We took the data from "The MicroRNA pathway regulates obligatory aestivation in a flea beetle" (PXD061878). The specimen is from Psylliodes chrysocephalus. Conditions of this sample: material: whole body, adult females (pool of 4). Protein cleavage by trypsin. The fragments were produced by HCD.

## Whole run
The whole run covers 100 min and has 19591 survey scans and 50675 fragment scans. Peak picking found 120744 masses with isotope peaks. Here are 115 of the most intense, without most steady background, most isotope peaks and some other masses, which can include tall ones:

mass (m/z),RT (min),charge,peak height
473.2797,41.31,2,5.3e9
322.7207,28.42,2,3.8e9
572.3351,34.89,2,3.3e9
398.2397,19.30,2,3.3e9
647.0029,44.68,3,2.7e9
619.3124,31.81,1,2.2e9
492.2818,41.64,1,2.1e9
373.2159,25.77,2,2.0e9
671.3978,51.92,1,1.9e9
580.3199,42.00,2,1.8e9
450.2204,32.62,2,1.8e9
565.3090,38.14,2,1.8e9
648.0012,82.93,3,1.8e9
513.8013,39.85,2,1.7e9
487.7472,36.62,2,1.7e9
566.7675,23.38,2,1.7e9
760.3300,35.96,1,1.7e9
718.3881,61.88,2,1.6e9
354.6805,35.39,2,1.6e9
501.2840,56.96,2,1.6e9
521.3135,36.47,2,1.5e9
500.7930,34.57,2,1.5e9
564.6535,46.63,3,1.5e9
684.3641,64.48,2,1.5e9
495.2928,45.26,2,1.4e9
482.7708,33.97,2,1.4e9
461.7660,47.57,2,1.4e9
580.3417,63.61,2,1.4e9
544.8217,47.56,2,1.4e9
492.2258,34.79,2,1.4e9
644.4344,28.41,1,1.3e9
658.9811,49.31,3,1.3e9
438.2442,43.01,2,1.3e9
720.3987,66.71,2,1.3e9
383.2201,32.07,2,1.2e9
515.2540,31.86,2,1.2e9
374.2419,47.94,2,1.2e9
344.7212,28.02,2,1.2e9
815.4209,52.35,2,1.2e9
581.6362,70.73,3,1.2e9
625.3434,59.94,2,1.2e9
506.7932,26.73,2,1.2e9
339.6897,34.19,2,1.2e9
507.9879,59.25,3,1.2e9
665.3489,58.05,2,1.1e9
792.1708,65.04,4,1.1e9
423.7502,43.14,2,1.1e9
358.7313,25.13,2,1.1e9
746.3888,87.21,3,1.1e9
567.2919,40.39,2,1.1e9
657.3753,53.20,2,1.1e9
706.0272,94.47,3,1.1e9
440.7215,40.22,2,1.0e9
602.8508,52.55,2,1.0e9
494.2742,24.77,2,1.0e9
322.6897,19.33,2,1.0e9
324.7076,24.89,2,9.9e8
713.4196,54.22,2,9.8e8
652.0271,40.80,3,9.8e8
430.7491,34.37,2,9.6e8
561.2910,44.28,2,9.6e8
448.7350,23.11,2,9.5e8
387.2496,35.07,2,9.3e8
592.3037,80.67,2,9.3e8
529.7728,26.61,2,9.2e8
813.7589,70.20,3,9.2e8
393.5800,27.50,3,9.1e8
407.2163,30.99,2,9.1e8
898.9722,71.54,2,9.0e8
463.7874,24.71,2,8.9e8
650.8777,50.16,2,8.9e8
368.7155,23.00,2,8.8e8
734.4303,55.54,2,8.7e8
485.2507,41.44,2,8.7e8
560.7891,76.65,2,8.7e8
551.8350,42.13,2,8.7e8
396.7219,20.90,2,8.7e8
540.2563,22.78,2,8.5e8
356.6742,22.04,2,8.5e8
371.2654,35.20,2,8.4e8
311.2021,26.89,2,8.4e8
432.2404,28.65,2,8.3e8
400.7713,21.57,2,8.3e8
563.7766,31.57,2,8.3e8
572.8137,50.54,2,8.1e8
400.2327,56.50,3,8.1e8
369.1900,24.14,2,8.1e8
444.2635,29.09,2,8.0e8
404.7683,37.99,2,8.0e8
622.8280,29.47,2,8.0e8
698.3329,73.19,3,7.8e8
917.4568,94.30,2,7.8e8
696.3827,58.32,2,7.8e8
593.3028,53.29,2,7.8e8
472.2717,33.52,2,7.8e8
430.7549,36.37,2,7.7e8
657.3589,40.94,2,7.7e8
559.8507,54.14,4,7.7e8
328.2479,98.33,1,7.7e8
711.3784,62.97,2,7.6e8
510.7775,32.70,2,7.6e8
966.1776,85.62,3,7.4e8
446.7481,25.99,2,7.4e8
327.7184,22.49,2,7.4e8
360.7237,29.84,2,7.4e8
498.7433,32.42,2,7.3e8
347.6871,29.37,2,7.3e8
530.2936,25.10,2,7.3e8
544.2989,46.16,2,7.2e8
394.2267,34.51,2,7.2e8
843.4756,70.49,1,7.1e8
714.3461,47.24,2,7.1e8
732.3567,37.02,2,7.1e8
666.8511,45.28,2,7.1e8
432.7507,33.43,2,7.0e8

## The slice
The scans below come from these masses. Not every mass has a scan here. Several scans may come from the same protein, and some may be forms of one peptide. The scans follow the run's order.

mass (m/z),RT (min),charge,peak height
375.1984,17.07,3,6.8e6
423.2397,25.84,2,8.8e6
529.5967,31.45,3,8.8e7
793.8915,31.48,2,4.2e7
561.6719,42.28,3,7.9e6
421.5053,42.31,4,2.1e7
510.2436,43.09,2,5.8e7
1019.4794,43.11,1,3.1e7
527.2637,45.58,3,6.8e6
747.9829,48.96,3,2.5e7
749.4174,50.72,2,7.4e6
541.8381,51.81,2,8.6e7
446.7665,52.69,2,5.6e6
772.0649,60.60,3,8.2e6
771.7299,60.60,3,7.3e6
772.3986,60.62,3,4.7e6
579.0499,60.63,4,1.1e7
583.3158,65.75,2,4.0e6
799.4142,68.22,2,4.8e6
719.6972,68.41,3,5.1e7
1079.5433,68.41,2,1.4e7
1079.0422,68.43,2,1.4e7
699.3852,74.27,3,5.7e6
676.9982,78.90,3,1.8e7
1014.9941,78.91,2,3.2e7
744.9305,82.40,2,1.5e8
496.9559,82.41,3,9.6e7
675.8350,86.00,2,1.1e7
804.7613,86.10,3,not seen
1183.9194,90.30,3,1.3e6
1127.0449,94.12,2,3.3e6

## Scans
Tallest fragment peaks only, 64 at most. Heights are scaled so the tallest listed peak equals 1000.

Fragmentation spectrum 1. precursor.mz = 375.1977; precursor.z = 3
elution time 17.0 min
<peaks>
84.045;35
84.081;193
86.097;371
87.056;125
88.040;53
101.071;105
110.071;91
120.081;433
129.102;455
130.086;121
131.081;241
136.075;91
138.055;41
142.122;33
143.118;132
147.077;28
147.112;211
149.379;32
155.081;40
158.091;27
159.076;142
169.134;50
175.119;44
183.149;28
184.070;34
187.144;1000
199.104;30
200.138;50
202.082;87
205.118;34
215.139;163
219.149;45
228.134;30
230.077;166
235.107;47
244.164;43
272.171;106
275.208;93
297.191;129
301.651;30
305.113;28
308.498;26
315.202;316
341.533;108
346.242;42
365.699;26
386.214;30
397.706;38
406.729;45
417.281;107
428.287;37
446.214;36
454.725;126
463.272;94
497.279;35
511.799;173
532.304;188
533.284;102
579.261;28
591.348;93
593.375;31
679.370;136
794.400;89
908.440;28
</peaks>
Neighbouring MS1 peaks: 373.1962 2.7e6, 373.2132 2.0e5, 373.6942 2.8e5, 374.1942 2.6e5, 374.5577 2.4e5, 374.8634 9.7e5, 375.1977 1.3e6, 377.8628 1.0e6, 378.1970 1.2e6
What each peak is: -
Match: no confident match

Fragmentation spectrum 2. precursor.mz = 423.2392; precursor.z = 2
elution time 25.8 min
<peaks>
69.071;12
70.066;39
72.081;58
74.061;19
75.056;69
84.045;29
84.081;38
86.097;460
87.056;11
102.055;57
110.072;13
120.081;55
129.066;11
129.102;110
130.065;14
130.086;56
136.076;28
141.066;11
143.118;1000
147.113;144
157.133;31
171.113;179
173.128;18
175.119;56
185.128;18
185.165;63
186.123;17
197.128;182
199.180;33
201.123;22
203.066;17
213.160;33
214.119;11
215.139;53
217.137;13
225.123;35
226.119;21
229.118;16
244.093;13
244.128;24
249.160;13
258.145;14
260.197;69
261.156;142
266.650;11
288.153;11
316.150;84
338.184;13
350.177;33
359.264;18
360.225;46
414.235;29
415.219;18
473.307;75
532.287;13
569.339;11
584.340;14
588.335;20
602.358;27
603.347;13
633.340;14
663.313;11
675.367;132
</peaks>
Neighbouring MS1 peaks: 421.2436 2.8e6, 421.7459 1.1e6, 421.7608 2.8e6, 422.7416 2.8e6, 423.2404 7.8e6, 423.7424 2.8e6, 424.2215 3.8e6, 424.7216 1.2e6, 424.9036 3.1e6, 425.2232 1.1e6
What each peak is:
147.113 y1 +K
261.156 y2 +N
360.225 y3 +V
473.307 y4 +L
588.335 y5 +D
675.367 y6 +S
338.184 y6++
171.113 b2 +GI
258.145 b3 +S
129.102 y1-H2O
130.086 y1-NH3
244.128 y2-NH3
143.118 a2
414.235 p-H2O++
173.128 int(IS-CO)
185.165 int(LV-CO)
186.123 int(VN-CO)
201.123 int(IS)
203.066 int(SD)
213.160 int(LV)
214.119 int(VN)
229.118 int(DL)
316.150 int(ISD)
415.219 int(SDLV)
72.081 Imm-V
84.081 Imm-K-NH3
86.097 Imm-L/I
87.056 Imm-N
Match: GISDLVNK
Estimated probability: 99%

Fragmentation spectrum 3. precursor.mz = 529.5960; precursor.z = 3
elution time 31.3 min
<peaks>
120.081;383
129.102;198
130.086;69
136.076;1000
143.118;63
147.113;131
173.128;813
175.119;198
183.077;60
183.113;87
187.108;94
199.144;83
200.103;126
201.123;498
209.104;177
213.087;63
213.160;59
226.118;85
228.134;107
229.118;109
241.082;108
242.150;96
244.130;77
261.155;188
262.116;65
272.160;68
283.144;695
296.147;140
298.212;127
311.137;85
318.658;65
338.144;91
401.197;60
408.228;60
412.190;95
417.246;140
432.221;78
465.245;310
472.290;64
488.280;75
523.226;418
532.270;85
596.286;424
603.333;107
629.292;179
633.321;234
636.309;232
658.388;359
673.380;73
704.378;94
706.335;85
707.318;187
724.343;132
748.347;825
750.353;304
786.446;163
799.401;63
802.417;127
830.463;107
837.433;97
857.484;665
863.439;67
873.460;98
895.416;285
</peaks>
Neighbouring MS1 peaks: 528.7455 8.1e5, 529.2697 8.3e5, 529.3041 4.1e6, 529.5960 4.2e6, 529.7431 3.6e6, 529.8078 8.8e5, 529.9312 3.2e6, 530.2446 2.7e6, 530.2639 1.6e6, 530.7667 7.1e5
What each peak is:
147.113 y1 +K
261.155 y2 +N
408.228 y3 +F
465.245 y4 +G
596.286 y5 +M
724.343 y6 +Q
837.433 y7 +L
209.104 b2 +AH
338.144 b3 +E
523.226 b5 +GQ
262.116 b5++
636.309 b6 +L
318.658 b6++
750.353 b7 +N
863.439 b8 +L
432.221 b8++
129.102 y1-H2O
130.086 y1-NH3
244.130 y2-NH3
707.318 y6-NH3
120.081 Imm-F
Match: AHEGQLNLQMGFNK
Estimated probability: 99%
Probable co-eluting peptide: YFDTDLER/2 at m/z 529.74, with y1 175.119, b2 311.137, y3 417.246, y4 532.270, y5 633.321, y6 748.347, y7 895.416

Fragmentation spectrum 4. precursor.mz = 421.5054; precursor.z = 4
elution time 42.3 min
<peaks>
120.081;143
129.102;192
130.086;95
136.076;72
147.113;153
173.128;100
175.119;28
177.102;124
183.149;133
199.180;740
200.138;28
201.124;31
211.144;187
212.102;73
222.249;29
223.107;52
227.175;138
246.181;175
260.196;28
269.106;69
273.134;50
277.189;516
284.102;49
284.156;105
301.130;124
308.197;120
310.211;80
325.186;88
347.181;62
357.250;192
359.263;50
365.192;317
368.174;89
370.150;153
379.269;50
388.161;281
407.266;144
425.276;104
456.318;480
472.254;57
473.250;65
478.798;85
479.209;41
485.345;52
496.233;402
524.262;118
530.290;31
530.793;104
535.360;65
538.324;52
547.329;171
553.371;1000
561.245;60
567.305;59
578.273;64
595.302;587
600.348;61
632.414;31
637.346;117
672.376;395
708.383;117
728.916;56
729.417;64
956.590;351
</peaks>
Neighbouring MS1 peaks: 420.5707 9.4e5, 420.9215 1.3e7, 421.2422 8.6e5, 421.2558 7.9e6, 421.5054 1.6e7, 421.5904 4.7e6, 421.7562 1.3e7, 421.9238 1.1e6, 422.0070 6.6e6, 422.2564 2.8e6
What each peak is:
147.113 y1 +K
260.196 y2 +L
357.250 y3 +P
485.345 y4 +K
632.414 y5 +F
956.590 y8 +PNI
478.798 y8++
547.329 y9++ +H
672.376 y11++ +SY
728.916 y12++ +I
227.175 b2 +LI
129.102 y1-H2O
130.086 y1-NH3
308.197 y5-NH3++
199.180 a2
325.186 int(PNI)
370.150 int(SYH-H2O)
388.161 int(SYH)
472.254 int(PNIF)
600.348 int(PNIFK)
120.081 Imm-F
136.076 Imm-Y
729.417 y12++ isotope
Match: LIISYHPNIFKPLK
Estimated probability: 99%

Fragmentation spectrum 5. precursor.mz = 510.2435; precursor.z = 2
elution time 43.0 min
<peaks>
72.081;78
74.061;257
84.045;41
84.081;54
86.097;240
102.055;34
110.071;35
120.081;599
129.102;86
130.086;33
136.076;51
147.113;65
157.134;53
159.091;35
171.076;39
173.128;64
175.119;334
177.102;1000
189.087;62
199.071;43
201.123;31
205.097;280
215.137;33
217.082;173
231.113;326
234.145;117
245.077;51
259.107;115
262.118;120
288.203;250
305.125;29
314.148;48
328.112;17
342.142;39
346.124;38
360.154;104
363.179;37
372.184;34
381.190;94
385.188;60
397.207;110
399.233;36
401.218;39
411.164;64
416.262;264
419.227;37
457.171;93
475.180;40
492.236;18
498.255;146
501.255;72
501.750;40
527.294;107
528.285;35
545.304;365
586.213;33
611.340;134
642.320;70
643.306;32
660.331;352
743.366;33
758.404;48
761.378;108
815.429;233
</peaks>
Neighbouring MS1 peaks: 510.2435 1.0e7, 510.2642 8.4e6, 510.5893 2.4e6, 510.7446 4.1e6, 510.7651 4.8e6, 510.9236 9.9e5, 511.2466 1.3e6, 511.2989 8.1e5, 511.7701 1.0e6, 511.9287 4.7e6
What each peak is:
175.119 y1 +R
288.203 y2 +L
416.262 y3 +Q
545.304 y4 +E
660.331 y5 +D
761.378 y6 +T
381.190 y6++
259.107 b2 +(pyro)-QF
360.154 b3 +T
475.180 b4 +D
399.233 y3-NH3
527.294 y4-H2O
642.320 y5-H2O
643.306 y5-NH3
743.366 y6-H2O
372.184 y6-H2O++
342.142 b3-H2O
457.171 b4-H2O
586.213 b5-H2O
84.045 a1
231.113 a2
189.087 int(TD-CO)
199.071 int(TD-H2O)
217.082 int(TD)
245.077 int(DE)
328.112 int(TDE-H2O)
346.124 int(TDE)
74.061 Imm-T
86.097 Imm-L/I
102.055 Imm-E
120.081 Imm-F
Match: (pyro)-QFTDEQLR
Estimated probability: 99%
Probable co-eluting peptide: GFGFITYSK/2 at m/z 510.26, with y1 147.113, b2 205.097, y2 234.145, b3 262.118, y3 397.207, y4 498.255, y5 611.340, y6 758.404, y7 815.429

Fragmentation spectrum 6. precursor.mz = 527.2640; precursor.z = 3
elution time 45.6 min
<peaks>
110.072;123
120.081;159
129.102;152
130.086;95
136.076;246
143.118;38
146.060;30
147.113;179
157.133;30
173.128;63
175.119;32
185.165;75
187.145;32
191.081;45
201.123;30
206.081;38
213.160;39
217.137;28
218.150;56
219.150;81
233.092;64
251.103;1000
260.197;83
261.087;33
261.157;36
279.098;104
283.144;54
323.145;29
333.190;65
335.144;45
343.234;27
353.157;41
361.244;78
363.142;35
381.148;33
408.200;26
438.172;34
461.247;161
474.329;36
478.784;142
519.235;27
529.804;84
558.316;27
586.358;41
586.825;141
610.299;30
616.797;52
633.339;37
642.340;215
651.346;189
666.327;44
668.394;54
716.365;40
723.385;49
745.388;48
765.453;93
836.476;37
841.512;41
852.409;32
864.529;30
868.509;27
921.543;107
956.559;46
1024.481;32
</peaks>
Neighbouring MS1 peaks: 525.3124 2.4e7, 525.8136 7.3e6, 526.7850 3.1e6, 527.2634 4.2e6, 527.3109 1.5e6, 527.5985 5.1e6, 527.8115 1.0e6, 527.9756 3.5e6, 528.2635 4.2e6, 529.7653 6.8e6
What each peak is:
147.113 y1 +K
260.197 y2 +L
361.244 y3 +T
474.329 y4 +L
765.453 y7 +GSF
921.543 y9 +GV
529.804 y10++ +H
558.316 y11++ +G
586.825 y12++ +G
651.346 y13++ +E
279.098 b2 +DY
129.102 y1-H2O
130.086 y1-NH3
343.234 y3-H2O
642.340 y13-H2O++
261.087 b2-H2O
251.103 a2
110.072 Imm-H
120.081 Imm-F
136.076 Imm-Y
Match: DYEGGHGVGSFLTLK
Estimated probability: 99%

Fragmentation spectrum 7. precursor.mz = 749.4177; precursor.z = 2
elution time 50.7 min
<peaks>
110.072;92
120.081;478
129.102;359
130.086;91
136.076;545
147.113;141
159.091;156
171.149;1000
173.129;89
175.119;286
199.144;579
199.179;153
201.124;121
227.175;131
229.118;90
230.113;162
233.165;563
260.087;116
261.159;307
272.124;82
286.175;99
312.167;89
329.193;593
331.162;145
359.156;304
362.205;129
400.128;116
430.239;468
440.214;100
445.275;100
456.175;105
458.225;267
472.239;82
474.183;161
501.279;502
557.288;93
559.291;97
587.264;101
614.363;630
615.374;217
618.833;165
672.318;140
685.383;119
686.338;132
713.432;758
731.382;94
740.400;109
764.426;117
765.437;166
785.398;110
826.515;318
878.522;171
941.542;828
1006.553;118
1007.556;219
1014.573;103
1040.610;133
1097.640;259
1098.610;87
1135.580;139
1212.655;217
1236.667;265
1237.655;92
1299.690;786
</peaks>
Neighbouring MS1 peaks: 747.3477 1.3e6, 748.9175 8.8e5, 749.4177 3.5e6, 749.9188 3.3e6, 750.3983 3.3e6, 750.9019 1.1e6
What each peak is:
175.119 y1 +R
329.193 y3 +PG
430.239 y4 +T
501.279 y5 +A
614.363 y6 +I
713.432 y7 +V
826.515 y8 +I
941.542 y9 +D
1040.610 y10 +V
1097.640 y11 +G
1212.655 y12 +D
1299.690 y13 +S
199.144 b2 +VV
286.175 b3 +S
458.225 b5 +DG
557.288 b6 +V
672.318 b7 +D
785.398 b8 +I
312.167 y3-NH3
440.214 b5-H2O
171.149 a2
201.124 int(DI-CO)
229.118 int(DI)
260.087 int(SDG)
272.124 int(DGV)
359.156 int(VSDG)
Match: VVSDGVDIVIATPGR
Estimated probability: 99%

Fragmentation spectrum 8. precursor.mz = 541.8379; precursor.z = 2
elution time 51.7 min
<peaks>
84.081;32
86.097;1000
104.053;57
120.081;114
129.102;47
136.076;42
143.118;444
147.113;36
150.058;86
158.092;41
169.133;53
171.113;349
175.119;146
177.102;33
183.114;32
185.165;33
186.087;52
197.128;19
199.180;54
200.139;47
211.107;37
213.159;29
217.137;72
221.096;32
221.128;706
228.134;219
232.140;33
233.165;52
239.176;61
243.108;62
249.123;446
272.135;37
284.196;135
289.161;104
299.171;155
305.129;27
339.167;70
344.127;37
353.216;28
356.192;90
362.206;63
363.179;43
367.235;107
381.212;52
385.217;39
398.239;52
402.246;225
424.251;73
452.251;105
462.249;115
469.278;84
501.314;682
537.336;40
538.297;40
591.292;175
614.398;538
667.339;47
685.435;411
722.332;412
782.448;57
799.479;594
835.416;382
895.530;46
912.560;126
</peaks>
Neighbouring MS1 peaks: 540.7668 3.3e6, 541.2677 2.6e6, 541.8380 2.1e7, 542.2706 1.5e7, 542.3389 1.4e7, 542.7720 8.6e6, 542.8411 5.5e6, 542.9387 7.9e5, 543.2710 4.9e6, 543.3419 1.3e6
What each peak is:
175.119 y1 +R
289.161 y2 +N
402.246 y3 +I
501.314 y4 +V
614.398 y5 +L
685.435 y6 +A
799.479 y7 +N
912.560 y8 +L
171.113 b2 +GL
284.196 b3 +L
398.239 b4 +N
469.278 b5 +A
158.092 y1-NH3
272.135 y2-NH3
385.217 y3-NH3
782.448 y7-NH3
895.530 y8-NH3
381.212 b4-NH3
452.251 b5-NH3
143.118 a2
185.165 int(LV-CO)
186.087 int(NA)
200.139 int(LN-CO)
213.159 int(LV)
228.134 int(LN)
299.171 int(LNA)
86.097 Imm-L/I
Match: GLLNALVINR
Estimated probability: 75%

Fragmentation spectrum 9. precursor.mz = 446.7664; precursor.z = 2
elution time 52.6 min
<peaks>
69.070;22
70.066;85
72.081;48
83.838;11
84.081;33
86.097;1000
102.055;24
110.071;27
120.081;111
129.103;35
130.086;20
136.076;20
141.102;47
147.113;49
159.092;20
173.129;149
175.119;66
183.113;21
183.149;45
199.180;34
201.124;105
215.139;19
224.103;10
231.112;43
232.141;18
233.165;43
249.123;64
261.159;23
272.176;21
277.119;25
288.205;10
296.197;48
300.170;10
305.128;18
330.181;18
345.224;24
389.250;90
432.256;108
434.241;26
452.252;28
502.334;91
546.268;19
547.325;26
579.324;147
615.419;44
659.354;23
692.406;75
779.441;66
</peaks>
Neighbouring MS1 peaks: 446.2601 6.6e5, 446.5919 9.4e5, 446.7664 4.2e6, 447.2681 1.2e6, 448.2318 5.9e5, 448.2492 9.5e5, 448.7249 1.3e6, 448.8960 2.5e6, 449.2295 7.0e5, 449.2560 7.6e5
What each peak is:
175.119 y1 +R
232.141 y2 +G
345.224 y3 +L
432.256 y4 +S
579.324 y5 +F
692.406 y6 +L
779.441 y7 +S
201.124 b2 +IS
183.113 b2-H2O
296.197 b3-H2O
173.129 a2
233.165 int(LF-CO)
261.159 int(LF)
86.097 Imm-L/I
120.081 Imm-F
Match: ISLFSLGR
Estimated probability: 99%

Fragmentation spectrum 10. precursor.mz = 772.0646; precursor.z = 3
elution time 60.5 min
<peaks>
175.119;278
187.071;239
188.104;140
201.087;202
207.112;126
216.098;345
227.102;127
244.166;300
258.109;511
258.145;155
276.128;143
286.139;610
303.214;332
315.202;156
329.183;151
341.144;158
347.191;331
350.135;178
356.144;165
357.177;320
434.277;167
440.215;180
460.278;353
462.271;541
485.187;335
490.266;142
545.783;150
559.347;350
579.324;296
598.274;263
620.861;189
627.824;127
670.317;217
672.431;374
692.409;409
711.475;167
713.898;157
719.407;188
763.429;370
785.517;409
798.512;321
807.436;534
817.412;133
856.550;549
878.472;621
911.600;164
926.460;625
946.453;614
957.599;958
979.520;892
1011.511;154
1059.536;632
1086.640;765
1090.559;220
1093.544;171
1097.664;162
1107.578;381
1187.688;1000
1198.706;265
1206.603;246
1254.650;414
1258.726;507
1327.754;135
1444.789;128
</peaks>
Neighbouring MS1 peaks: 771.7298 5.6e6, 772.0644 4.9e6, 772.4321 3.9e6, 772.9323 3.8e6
What each peak is:
175.119 y1 +R
303.214 y2 +K
579.324 y4 +FE
692.409 y5 +L
807.436 y6 +D
878.472 y7 +A
979.520 y8 +T
490.266 y8++
1107.578 y9 +Q
1254.650 y10 +F
627.824 y10++
926.460 y15++
1011.511 y17++ +GL
462.271 b4
817.412 b7 +PEE
946.453 b8 +E
1059.536 b9 +I
1206.603 b10 +F
1090.559 y9-NH3
545.783 y9-NH3++
434.277 a4
356.144 int(PEE)
485.187 int(PEEE)
598.274 int(PEEEI)
Match: KYGLPEEEIFQTADLFEKR selected as M+1
Estimated probability: 99%

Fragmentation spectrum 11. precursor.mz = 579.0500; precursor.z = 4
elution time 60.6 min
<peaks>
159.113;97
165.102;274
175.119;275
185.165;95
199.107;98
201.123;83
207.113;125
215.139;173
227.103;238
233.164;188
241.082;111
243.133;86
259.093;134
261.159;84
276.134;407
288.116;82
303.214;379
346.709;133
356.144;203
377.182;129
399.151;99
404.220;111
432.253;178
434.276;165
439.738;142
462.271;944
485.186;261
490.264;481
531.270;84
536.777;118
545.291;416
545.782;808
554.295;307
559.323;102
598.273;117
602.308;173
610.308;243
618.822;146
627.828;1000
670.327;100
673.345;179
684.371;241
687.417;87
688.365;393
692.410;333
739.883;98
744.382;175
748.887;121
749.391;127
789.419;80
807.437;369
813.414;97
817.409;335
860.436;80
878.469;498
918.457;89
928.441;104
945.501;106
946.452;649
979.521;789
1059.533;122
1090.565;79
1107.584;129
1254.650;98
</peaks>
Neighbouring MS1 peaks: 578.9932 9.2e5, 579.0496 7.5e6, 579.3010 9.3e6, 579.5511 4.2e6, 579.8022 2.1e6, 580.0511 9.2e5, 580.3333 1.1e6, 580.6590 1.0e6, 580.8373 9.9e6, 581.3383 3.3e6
What each peak is:
175.119 y1 +R
303.214 y2 +K
432.253 y3 +E
692.410 y5 +LF
346.709 y5++
807.437 y6 +D
404.220 y6++
878.469 y7 +A
439.738 y7++
979.521 y8 +T
490.264 y8++
1107.584 y9 +Q
554.295 y9++
1254.650 y10 +F
627.828 y10++
684.371 y11++ +I
748.887 y12++ +E
813.414 y13++ +E
462.271 b4
559.323 b5 +P
688.365 b6 +E
817.409 b7 +E
946.452 b8 +E
1059.533 b9 +I
789.419 y6-H2O
545.291 y9-H2O++
545.782 y9-NH3++
618.822 y10-H2O++
739.883 y12-H2O++
928.441 b8-H2O
434.276 a4
918.457 a8
199.107 int(PE-CO)
215.139 int(EI-CO)
227.103 int(PE)
233.164 int(IF-CO)
241.082 int(EE-H2O)
243.133 int(EI)
259.093 int(EE)
261.159 int(IF)
276.134 int(FQ)
356.144 int(PEE)
377.182 int(FQT)
485.186 int(PEEE)
598.273 int(PEEEI)
749.391 y12++ isotope
Match: KYGLPEEEIFQTADLFEKR
Estimated probability: 99%
Probable co-eluting peptide: SHYLLYTLAAAMQPR/3 at m/z 578.97, with y4 531.270, y5 602.308, y6 673.345, y7 744.382

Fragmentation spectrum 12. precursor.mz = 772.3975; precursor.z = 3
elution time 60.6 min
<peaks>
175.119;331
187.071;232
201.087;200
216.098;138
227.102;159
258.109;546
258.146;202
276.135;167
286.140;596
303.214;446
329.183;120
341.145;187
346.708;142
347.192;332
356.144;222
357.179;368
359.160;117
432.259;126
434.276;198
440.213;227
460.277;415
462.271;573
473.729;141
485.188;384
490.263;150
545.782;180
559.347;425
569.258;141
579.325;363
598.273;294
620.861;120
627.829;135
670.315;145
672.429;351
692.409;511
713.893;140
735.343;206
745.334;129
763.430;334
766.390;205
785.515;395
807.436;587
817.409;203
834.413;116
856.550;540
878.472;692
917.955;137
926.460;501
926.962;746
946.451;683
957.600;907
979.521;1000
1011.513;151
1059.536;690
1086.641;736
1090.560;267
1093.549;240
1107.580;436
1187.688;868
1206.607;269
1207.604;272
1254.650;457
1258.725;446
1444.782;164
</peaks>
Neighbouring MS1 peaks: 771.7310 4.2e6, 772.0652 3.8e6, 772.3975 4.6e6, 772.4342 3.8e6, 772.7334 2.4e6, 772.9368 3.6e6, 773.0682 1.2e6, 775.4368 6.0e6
What each peak is:
175.119 y1 +R
303.214 y2 +K
432.259 y3 +E
579.325 y4 +F
692.409 y5 +L
346.708 y5++
807.436 y6 +D
878.472 y7 +A
979.521 y8 +T
490.263 y8++
1107.580 y9 +Q
1254.650 y10 +F
627.829 y10++
926.460 y15++
1011.513 y17++ +GL
462.271 b4
817.409 b7 +PEE
946.451 b8 +E
473.729 b8++
1059.536 b9 +I
1206.607 b10 +F
1090.560 y9-NH3
545.782 y9-NH3++
917.955 y15-NH3++
434.276 a4
187.071 int(AD)
227.102 int(PE)
258.146 int(EK)
276.135 int(FQ)
356.144 int(PEE)
485.188 int(PEEE)
598.273 int(PEEEI)
926.962 y15++ isotope
1207.604 b10 isotope
Match: KYGLPEEEIFQTADLFEKR selected as M+2
Estimated probability: 99%

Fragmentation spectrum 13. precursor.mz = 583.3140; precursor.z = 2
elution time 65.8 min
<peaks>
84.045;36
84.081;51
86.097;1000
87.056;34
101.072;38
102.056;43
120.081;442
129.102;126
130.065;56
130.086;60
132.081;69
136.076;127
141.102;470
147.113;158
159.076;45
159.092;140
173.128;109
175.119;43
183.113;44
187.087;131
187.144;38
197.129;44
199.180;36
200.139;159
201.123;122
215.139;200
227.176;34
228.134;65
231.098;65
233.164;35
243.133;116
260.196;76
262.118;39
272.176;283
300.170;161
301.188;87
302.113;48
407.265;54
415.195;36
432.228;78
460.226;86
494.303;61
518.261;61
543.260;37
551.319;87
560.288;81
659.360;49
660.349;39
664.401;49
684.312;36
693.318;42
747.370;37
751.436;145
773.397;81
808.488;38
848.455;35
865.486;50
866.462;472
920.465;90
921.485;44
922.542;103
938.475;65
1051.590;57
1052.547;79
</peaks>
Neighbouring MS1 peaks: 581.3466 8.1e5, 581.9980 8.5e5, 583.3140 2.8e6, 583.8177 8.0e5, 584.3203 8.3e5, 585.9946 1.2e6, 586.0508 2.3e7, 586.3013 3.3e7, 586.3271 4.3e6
What each peak is:
147.113 y1 +K
260.196 y2 +I
407.265 y3 +F
494.303 y4 +S
551.319 y5 +G
664.401 y6 +L
751.436 y7 +S
866.462 y8 +D
1052.547 y9 +W
300.170 b2 +LW
415.195 b3 +D
129.102 y1-H2O
130.086 y1-NH3
848.455 y8-H2O
518.261 y9-NH3++
272.176 a2
173.128 int(SL-CO)
183.113 int(SL-H2O)
201.123 int(SL)
302.113 int(WD)
84.081 Imm-K-NH3
86.097 Imm-L/I
120.081 Imm-F
159.092 Imm-W
Match: LWDSLGSFIK
Estimated probability: 99%
Probable co-eluting peptide: ASITELGGVFNVQMGPK/3 at m/z 583.31, with b2 159.076, y3 301.188, y4 432.228, y5 560.288, y7 773.397, y8 920.465

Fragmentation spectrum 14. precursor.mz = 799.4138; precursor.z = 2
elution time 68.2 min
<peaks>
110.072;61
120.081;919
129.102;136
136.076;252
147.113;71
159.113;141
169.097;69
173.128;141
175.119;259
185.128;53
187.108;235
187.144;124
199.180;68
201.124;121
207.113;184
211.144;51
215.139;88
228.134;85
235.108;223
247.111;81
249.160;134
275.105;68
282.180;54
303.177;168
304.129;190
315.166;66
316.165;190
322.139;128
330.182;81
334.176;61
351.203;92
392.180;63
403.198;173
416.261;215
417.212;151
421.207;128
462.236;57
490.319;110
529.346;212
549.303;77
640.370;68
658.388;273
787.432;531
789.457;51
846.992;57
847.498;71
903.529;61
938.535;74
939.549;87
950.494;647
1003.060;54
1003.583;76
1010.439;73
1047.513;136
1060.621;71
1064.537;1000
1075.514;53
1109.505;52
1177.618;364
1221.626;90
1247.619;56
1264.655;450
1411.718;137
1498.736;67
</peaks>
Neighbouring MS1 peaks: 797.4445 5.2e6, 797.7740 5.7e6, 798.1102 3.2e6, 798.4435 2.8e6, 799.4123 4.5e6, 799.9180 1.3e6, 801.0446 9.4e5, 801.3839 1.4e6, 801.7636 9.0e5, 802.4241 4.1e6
What each peak is:
175.119 y1 +R
303.177 y2 +Q
416.261 y3 +L
529.346 y4 +L
658.388 y5 +E
787.432 y6 +E
950.494 y7 +Y
1064.537 y8 +N
1177.618 y9 +L
1264.655 y10 +S
1411.718 y11 +F
187.108 b2 +VS
334.176 b3 +F
421.207 b4 +S
1047.513 y8-NH3
1247.619 y10-NH3
169.097 b2-H2O
316.165 b3-H2O
403.198 b4-H2O
159.113 a2
173.128 int(SL-CO)
201.124 int(SL)
207.113 int(SF-CO)
228.134 int(LN)
235.108 int(SF)
304.129 int(SFS-H2O)
315.166 int(SLN)
322.139 int(SFS)
462.236 int(FSLN)
120.081 Imm-F
136.076 Imm-Y
Match: VSFSLNYEELLQR
Estimated probability: 99%

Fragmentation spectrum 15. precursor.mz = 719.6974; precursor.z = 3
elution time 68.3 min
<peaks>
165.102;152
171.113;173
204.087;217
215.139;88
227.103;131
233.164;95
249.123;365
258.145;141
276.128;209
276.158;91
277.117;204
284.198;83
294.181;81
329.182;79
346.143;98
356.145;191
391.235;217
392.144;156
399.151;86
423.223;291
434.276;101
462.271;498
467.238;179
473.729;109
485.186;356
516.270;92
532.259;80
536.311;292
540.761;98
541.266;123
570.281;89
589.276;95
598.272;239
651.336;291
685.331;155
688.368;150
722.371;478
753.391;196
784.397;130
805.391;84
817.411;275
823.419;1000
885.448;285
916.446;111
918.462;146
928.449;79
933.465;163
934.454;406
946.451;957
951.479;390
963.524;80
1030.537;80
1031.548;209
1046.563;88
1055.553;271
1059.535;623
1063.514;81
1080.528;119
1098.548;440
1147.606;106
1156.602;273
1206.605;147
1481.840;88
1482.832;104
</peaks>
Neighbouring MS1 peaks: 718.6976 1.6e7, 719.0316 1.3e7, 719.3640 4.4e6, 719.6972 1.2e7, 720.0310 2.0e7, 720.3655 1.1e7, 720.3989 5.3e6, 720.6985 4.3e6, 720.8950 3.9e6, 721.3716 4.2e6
Relative to scan 11, this peptide measures about 156.10 Da lighter. Shared peaks include scan 11's b4, b6, b7, b8 and b9. Moved by the same mass: that scan's y3 to 276.158 (y2 here), y5 to 536.311 (y4 here), y6 to 651.336 (y5 here), y7 to 722.371 (y6 here), y8 to 823.419 (y7 here).
What each peak is:
276.158 y2 +EK
423.223 y3 +F
536.311 y4 +L
651.336 y5 +D
722.371 y6 +A
823.419 y7 +T
951.479 y8 +Q
1098.548 y9 +F
933.465 y16++
462.271 b4
688.368 b6 +PE
817.411 b7 +E
946.451 b8 +E
473.729 b8++
1059.535 b9 +I
1206.605 b10 +F
258.145 y2-H2O
934.454 y8-NH3
467.238 y8-H2O++
1080.528 y9-H2O
541.266 y9-NH3++
928.449 b8-H2O
434.276 a4
918.462 a8
1031.548 a9
227.103 int(PE)
249.123 int(FE-CO)
277.117 int(FE)
356.145 int(PEE)
485.186 int(PEEE)
598.272 int(PEEEI)
Match: KYGLPEEEIFQTADLFEK
Estimated probability: 99%
Probable co-eluting peptide: VALTGLTVAEYFR/2 at m/z 720.40, with b2 171.113, b3 284.198, y5 685.331, y6 784.397, y7 885.448, y9 1055.553, y10 1156.602

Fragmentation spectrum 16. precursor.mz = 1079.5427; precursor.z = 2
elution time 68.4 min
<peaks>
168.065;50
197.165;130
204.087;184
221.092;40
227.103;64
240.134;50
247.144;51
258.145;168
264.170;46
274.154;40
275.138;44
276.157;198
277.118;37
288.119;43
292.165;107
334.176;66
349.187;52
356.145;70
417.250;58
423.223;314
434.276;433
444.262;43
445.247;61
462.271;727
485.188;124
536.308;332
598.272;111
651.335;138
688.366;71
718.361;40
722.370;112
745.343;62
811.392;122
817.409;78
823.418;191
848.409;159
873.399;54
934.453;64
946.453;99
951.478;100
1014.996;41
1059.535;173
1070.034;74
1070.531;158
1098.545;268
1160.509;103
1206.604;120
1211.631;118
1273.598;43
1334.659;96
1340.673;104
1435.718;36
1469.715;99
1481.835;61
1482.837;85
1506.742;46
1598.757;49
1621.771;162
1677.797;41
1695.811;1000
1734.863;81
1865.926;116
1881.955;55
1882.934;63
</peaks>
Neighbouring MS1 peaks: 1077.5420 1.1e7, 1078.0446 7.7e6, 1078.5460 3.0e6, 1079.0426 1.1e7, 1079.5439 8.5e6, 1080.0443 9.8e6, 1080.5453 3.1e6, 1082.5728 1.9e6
What each peak is:
276.157 y2 +EK
423.223 y3 +F
536.308 y4 +L
651.335 y5 +D
722.370 y6 +A
823.418 y7 +T
951.478 y8 +Q
1098.545 y9 +F
1211.631 y10 +I
1340.673 y11 +E
1469.715 y12 +E
1598.757 y13 +E
1695.811 y14 +P
848.409 y14++
1865.926 y16 +GL
1014.996 y17++ +Y
292.165 b2 +KY
349.187 b3 +G
462.271 b4 +L
688.366 b6 +PE
817.409 b7 +E
946.453 b8 +E
1059.535 b9 +I
1206.604 b10 +F
1334.659 b11 +Q
1435.718 b12 +T
718.361 b12++
1506.742 b13 +A
1621.771 b14 +D
811.392 b14++
1734.863 b15 +L
258.145 y2-H2O
934.453 y8-NH3
1677.797 y14-H2O
274.154 b2-H2O
275.138 b2-NH3
444.262 b4-H2O
445.247 b4-NH3
264.170 a2
434.276 a4
1070.034 p-H2O++
1070.531 p-NH3++
221.092 int(YG)
227.103 int(PE)
277.118 int(FE)
288.119 int(TAD)
334.176 int(YGL)
356.145 int(PEE)
485.188 int(PEEE)
598.272 int(PEEEI)
745.343 int(PEEEIF)
Match: KYGLPEEEIFQTADLFEK selected as M+1
Estimated probability: 99%

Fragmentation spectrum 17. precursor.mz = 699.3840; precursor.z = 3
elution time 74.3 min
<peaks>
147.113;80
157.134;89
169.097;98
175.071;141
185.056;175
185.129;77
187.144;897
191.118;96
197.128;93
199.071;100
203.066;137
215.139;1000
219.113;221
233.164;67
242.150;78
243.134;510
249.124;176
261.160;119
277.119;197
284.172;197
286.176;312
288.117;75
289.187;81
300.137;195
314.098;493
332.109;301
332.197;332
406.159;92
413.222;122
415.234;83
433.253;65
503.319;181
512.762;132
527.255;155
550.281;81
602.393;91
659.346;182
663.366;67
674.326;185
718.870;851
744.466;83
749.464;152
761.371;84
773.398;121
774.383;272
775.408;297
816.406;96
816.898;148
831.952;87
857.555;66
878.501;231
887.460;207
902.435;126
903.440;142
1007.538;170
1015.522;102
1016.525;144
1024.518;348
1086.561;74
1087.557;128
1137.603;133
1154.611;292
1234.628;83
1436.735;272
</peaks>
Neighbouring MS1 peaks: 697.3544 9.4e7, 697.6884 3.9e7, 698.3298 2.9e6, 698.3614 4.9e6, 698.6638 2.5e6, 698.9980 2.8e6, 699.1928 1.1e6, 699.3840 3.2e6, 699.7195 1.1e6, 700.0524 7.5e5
What each peak is:
659.346 y6
774.383 y7 +D
887.460 y8 +I
1024.518 y9 +H
512.762 y9++
1137.603 y10 +I
1436.735 y13 +PAM
718.870 y13++
775.408 y14++ +L
831.952 y15++ +L
215.139 b2 +TL
286.176 b3 +A
197.128 b2-H2O
415.234 b4-H2O
187.144 a2
157.134 int(LA-CO)
169.097 int(PA)
185.129 int(LA)
191.118 int(AF-CO)
219.113 int(AF)
233.164 int(FL-CO)
261.160 int(FL)
300.137 int(PAM)
332.197 int(LAF)
413.222 int(LPAM)
550.281 int(PAMIH)
663.366 int(PAMIHI)
Match: TLAFLLPAMIHIDGQTTPR selected as M+1
Estimated probability: 99%

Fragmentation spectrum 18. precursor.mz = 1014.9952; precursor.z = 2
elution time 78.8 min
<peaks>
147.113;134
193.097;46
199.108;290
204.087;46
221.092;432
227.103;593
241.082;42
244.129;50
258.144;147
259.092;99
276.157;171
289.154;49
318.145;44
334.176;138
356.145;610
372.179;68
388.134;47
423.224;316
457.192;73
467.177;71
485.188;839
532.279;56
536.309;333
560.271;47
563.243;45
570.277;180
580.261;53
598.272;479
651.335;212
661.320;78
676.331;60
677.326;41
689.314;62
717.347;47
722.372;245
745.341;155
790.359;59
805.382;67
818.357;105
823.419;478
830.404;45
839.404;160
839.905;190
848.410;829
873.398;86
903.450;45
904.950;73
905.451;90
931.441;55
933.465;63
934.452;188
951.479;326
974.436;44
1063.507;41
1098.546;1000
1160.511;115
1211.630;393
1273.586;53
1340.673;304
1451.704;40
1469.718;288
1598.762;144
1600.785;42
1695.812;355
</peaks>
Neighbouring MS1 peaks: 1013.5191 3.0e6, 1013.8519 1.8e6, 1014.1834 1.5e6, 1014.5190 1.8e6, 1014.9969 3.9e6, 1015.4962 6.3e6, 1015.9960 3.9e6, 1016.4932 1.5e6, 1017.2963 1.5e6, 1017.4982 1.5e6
Compared with scan 15, the neutral mass is about 128.09 Da lighter. The peaks in common include scan 15's y3, y4, y5, y6, y7, y8, y9 and y16++. Shifted by that mass: that scan's b4 to 334.176 (b3 here), b6 to 560.271 (b5 here), b7 to 689.314 (b6 here), b8 to 818.357 (b7 here), b9 to 931.441 (b8 here).
What each peak is:
147.113 y1 +K
276.157 y2 +E
423.224 y3 +F
536.309 y4 +L
651.335 y5 +D
722.372 y6 +A
823.419 y7 +T
951.479 y8 +Q
1098.546 y9 +F
1211.630 y10 +I
1340.673 y11 +E
1469.718 y12 +E
1598.762 y13 +E
1695.812 y14 +P
848.410 y14++
904.950 y15++ +L
933.465 y16++ +G
221.092 b2 +YG
334.176 b3 +L
560.271 b5 +PE
689.314 b6 +E
818.357 b7 +E
931.441 b8 +I
258.144 y2-H2O
934.452 y8-NH3
1451.704 y12-H2O
839.404 y14-H2O++
193.097 a2
532.279 a5
661.320 a6
790.359 a7
903.450 a8
199.108 int(PE-CO)
227.103 int(PE)
241.082 int(EE-H2O)
259.092 int(EE)
356.145 int(PEE)
372.179 int(EEI)
388.134 int(EEE)
485.188 int(PEEE)
598.272 int(PEEEI)
745.341 int(PEEEIF)
839.905 y14-H2O++ isotope
905.451 y15++ isotope
Match: YGLPEEEIFQTADLFEK
Estimated probability: 99%

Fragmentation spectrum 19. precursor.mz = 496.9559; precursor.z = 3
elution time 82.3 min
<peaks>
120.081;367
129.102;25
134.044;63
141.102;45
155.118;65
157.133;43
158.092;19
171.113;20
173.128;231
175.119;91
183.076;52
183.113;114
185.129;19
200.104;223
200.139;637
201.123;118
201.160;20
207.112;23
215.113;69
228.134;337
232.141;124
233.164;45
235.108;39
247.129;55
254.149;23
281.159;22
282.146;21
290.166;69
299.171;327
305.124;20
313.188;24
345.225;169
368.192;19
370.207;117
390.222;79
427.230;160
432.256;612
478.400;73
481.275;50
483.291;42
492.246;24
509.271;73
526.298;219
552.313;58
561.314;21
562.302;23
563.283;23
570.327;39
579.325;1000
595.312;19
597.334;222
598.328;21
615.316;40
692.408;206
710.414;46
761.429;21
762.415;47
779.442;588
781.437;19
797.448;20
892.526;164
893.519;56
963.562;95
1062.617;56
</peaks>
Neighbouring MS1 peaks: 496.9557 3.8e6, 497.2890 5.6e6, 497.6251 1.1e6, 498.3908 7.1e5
Against scan 9, the neutral mass is about 596.33 Da heavier. The peaks in common include that scan's y1, y2, y3, y4, y5, y6 and y7. Shifted by that mass: scan 9's b2 to 797.448 (b8 here).
What each peak is:
175.119 y1 +R
232.141 y2 +G
345.225 y3 +L
432.256 y4 +S
579.325 y5 +F
290.166 y5++
692.408 y6 +L
779.442 y7 +S
390.222 y7++
892.526 y8 +I
963.562 y9 +A
228.134 b2 +NI
299.171 b3 +A
427.230 b4 +Q
526.298 b5 +V
597.334 b6 +A
710.414 b7 +I
797.448 b8 +S
158.092 y1-NH3
215.113 y2-NH3
561.314 y5-H2O
562.302 y5-NH3
761.429 y7-H2O
762.415 y7-NH3
281.159 b3-H2O
282.146 b3-NH3
509.271 b5-NH3
200.139 a2
157.133 int(IA-CO)
171.113 int(VA)
173.128 int(IS-CO)
183.113 int(IS-H2O)
185.129 int(IA)
200.104 int(AQ)
201.123 int(IS)
207.112 int(FS-CO)
235.108 int(FS)
313.188 int(IAQ)
370.207 int(AQVA)
120.081 Imm-F
Match: NIAQVAISLFSLGR
Estimated probability: 99%

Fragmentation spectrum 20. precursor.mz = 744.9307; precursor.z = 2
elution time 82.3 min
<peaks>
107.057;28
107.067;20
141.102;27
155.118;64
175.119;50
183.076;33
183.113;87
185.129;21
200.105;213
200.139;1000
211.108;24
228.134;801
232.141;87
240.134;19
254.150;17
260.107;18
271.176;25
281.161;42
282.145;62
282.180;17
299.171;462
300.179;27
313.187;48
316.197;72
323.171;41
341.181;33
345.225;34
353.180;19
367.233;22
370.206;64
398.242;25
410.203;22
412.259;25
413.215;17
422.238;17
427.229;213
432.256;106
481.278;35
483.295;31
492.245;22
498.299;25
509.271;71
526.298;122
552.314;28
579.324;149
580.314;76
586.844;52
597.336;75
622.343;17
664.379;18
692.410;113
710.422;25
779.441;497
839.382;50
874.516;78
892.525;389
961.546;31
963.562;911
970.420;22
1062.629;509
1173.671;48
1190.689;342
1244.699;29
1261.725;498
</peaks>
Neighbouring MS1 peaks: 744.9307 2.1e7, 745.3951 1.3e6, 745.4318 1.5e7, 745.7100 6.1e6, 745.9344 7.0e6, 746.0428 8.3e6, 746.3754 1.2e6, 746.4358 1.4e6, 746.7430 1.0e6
Same neutral mass as scan 19, in a different charge state and at about the same time. Recurring here: that scan's y2, y3, y4, y5, y6, y7, y8 and y9.
What each peak is:
175.119 y1 +R
232.141 y2 +G
345.225 y3 +L
432.256 y4 +S
579.324 y5 +F
692.410 y6 +L
779.441 y7 +S
892.525 y8 +I
963.562 y9 +A
1062.629 y10 +V
1190.689 y11 +Q
1261.725 y12 +A
228.134 b2 +NI
299.171 b3 +A
427.229 b4 +Q
526.298 b5 +V
597.336 b6 +A
710.422 b7 +I
874.516 y8-H2O
1173.671 y11-NH3
586.844 y11-H2O++
1244.699 y12-NH3
211.108 b2-NH3
281.161 b3-H2O
282.145 b3-NH3
410.203 b4-NH3
509.271 b5-NH3
580.314 b6-NH3
200.139 a2
271.176 a3
185.129 int(IA)
313.187 int(IAQ)
370.206 int(AQVA)
Match: NIAQVAISLFSLGR
Estimated probability: 99%

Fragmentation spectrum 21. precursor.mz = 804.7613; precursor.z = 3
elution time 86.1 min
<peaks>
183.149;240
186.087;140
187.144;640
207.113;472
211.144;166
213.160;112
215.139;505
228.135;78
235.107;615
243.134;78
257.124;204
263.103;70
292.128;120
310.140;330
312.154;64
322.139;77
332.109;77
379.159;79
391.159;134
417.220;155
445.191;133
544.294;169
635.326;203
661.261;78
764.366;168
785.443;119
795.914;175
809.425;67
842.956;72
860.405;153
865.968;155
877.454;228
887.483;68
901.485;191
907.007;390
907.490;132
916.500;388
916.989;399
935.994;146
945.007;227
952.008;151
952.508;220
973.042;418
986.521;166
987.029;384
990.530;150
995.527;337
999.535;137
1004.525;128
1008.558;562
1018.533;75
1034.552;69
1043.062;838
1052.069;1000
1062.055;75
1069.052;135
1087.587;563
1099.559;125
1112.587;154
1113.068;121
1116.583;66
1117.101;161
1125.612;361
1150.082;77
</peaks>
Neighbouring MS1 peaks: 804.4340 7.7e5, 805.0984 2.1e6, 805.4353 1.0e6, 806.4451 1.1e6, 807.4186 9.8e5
What each peak is:
417.220 y4
635.326 y6 +AF
764.366 y7 +E
877.454 y8 +L
990.530 y9 +L
1087.587 y10 +P
544.294 y10++
186.087 b2 +GQ
257.124 b3 +A
Match: GQALVTEQ(deam)ILEAAPLLEAFGNAR
Estimated probability: 65%
Could also be: GQALVTEQILEAAPLLEAFGNAR selected as M+1 [25%]
The 1 Da shift has two readings: isotope or deamidation.

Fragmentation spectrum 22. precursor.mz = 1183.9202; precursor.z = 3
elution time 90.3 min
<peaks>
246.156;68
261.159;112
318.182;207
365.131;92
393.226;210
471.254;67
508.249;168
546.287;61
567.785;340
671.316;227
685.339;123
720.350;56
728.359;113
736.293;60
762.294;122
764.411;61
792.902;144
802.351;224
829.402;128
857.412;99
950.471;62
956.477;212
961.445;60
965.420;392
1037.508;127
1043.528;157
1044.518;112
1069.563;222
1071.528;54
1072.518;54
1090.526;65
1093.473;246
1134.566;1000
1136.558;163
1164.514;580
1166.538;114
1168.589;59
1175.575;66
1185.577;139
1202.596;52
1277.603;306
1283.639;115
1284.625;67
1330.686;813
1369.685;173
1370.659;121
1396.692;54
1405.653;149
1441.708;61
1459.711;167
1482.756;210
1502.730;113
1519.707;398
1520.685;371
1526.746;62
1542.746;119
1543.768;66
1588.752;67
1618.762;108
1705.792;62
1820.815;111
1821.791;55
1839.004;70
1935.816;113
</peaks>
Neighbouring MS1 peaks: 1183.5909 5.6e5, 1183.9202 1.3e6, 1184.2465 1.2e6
What each peak is:
764.411 y6
950.471 y8 +GE
1037.508 y9 +S
1134.566 y10 +P
567.785 y10++
1330.686 y12 +PV
1459.711 y13 +E
1588.752 y14 +E
471.254 b4
728.359 b6 +EQ
857.412 b7 +E
956.477 b8 +V
1069.563 b9 +I
1369.685 b11 +NW
685.339 b11++
1482.756 b12 +I
1441.708 y13-H2O
829.402 a7
318.182 int(IFG)
Match: NKEVEQEVINWIFGC(cam)LEEPVPSGEFEDILK selected as M+2
Estimated probability: 90%

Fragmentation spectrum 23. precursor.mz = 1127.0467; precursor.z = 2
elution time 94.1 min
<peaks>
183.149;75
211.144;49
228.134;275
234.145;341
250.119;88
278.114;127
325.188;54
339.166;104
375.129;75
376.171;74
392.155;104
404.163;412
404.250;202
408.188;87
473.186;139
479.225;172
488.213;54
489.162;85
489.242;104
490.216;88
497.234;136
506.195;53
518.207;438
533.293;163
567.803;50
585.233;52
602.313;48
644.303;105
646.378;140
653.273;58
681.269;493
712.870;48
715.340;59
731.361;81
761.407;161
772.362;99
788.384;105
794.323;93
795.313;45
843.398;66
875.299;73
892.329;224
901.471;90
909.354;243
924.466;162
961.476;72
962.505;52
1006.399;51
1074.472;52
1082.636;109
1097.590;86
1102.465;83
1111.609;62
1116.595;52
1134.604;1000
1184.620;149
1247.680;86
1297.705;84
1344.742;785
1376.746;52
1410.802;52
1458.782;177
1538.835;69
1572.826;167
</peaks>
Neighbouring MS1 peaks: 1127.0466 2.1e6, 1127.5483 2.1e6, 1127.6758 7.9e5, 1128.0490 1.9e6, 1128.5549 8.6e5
What each peak is:
234.145 y2 +SK
404.250 y4 +GI
533.293 y5 +E
646.378 y6 +I
761.407 y7 +D
924.466 y8 +Y
1134.604 y10 +PL
567.803 y10++
1247.680 y11 +L
1344.742 y12 +P
1458.782 y13 +N
1572.826 y14 +N
404.163 b3 +C(pyrocam)FL
518.207 b4 +N
681.269 b5 +Y
795.313 b6 +N
909.354 b7 +N
1006.399 b8 +P
1116.595 y10-H2O
892.329 b7-NH3
1102.465 b9-NH3
376.171 a3
653.273 a5
183.149 int(PL-CO)
211.144 int(PL)
228.134 int(LN)
250.119 int(NY-CO)
278.114 int(NY)
325.188 int(NPL)
392.155 int(NYN)
602.313 int(PLYDI)
731.361 int(PLYDIE)
Match: C(pyrocam)FLNYNNPLPLYDIEGISK
Estimated probability: 70%

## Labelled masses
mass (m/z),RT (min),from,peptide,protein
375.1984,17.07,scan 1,not assigned,-
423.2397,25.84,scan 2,GISDLVNK,Uncharacterized protein (A0A9P0GJF9)
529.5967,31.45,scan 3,AHEGQLNLQMGFNK,Calponin-homology (CH) domain-containing protein (A0A9P0CT23)
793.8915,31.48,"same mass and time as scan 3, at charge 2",AHEGQLNLQMGFNK,Calponin-homology (CH) domain-containing protein (A0A9P0CT23)
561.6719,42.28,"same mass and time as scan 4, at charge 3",LIISYHPNIFKPLK,NIF3-like protein 1 (A0A9P0GGH0)
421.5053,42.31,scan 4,LIISYHPNIFKPLK,NIF3-like protein 1 (A0A9P0GGH0)
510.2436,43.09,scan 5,(pyro)-QFTDEQLR,Calponin-homology (CH) domain-containing protein (A0A9P0CT23)
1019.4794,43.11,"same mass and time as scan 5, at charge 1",(pyro)-QFTDEQLR,Calponin-homology (CH) domain-containing protein (A0A9P0CT23)
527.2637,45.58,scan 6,DYEGGHGVGSFLTLK,NIF3-like protein 1 (A0A9P0GGH0)
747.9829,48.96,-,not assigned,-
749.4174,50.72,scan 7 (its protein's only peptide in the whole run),VVSDGVDIVIATPGR,RNA helicase (A0A9P0CID6) (rests on one peptide)
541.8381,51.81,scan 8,GLLNALVINR (uncertain),-
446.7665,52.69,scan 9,ISLFSLGR,Calponin-homology (CH) domain-containing protein (A0A9P0CT23)
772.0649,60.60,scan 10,KYGLPEEEIFQTADLFEKR selected as M+1,Calponin-homology (CH) domain-containing protein (A0A9P0CT23)
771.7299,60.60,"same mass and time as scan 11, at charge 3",KYGLPEEEIFQTADLFEKR,Calponin-homology (CH) domain-containing protein (A0A9P0CT23)
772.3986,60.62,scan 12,KYGLPEEEIFQTADLFEKR selected as M+2,Calponin-homology (CH) domain-containing protein (A0A9P0CT23)
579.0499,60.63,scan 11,KYGLPEEEIFQTADLFEKR,Calponin-homology (CH) domain-containing protein (A0A9P0CT23)
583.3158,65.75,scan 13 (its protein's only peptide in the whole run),LWDSLGSFIK,Aminopeptidase (A0A9P0D7L6) (rests on one peptide)
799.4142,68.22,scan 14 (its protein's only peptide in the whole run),VSFSLNYEELLQR,Uncharacterized protein (A0A9P0GJG4) (rests on one peptide)
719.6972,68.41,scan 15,KYGLPEEEIFQTADLFEK,Calponin-homology (CH) domain-containing protein (A0A9P0CT23)
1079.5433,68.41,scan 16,KYGLPEEEIFQTADLFEK selected as M+1,Calponin-homology (CH) domain-containing protein (A0A9P0CT23)
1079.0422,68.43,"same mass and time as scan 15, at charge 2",KYGLPEEEIFQTADLFEK,Calponin-homology (CH) domain-containing protein (A0A9P0CT23)
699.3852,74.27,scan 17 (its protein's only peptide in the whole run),TLAFLLPAMIHIDGQTTPR selected as M+1,RNA helicase (A0A9P0CID6) (rests on one peptide)
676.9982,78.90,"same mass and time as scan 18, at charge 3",YGLPEEEIFQTADLFEK,Calponin-homology (CH) domain-containing protein (A0A9P0CT23)
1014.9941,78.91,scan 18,YGLPEEEIFQTADLFEK,Calponin-homology (CH) domain-containing protein (A0A9P0CT23)
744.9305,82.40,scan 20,NIAQVAISLFSLGR,Calponin-homology (CH) domain-containing protein (A0A9P0CT23)
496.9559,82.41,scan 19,NIAQVAISLFSLGR,Calponin-homology (CH) domain-containing protein (A0A9P0CT23)
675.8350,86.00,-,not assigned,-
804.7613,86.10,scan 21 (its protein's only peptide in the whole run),GQALVTEQ(deam)ILEAAPLLEAFGNAR (uncertain),Unconventional myosin-XV (A0A9P0GDX1) (rests on one peptide)
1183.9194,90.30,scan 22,NKEVEQEVINWIFGC(cam)LEEPVPSGEFEDILK selected as M+2,Calponin-homology (CH) domain-containing protein (A0A9P0CT23)
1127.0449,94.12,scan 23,C(pyrocam)FLNYNNPLPLYDIEGISK (uncertain),"Uncharacterized protein (A0A9P0GJF9), if the peptide is right"

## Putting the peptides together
- Scans 3, 5, 9, 10, 11, 12, 15, 16, 18, 19, 20 and 22: 8 peptides of Calponin-homology (CH) domain-containing protein (PSYICH_LOCUS6428, A0A9P0CT23). These scans cover residues 5-34, 76-108 and 132-153 of its 169 residues.
- Scans 4 and 6: 2 peptides of NIF3-like protein 1 (PSYICH_LOCUS12375, A0A9P0GGH0). These scans cover residues 97-110 and 167-181 of its 298 residues.
- Scans 7 and 17: 2 peptides of RNA helicase (PSYICH_LOCUS2707, A0A9P0CID6). These scans cover residues 302-320 and 370-384 of its 675 residues.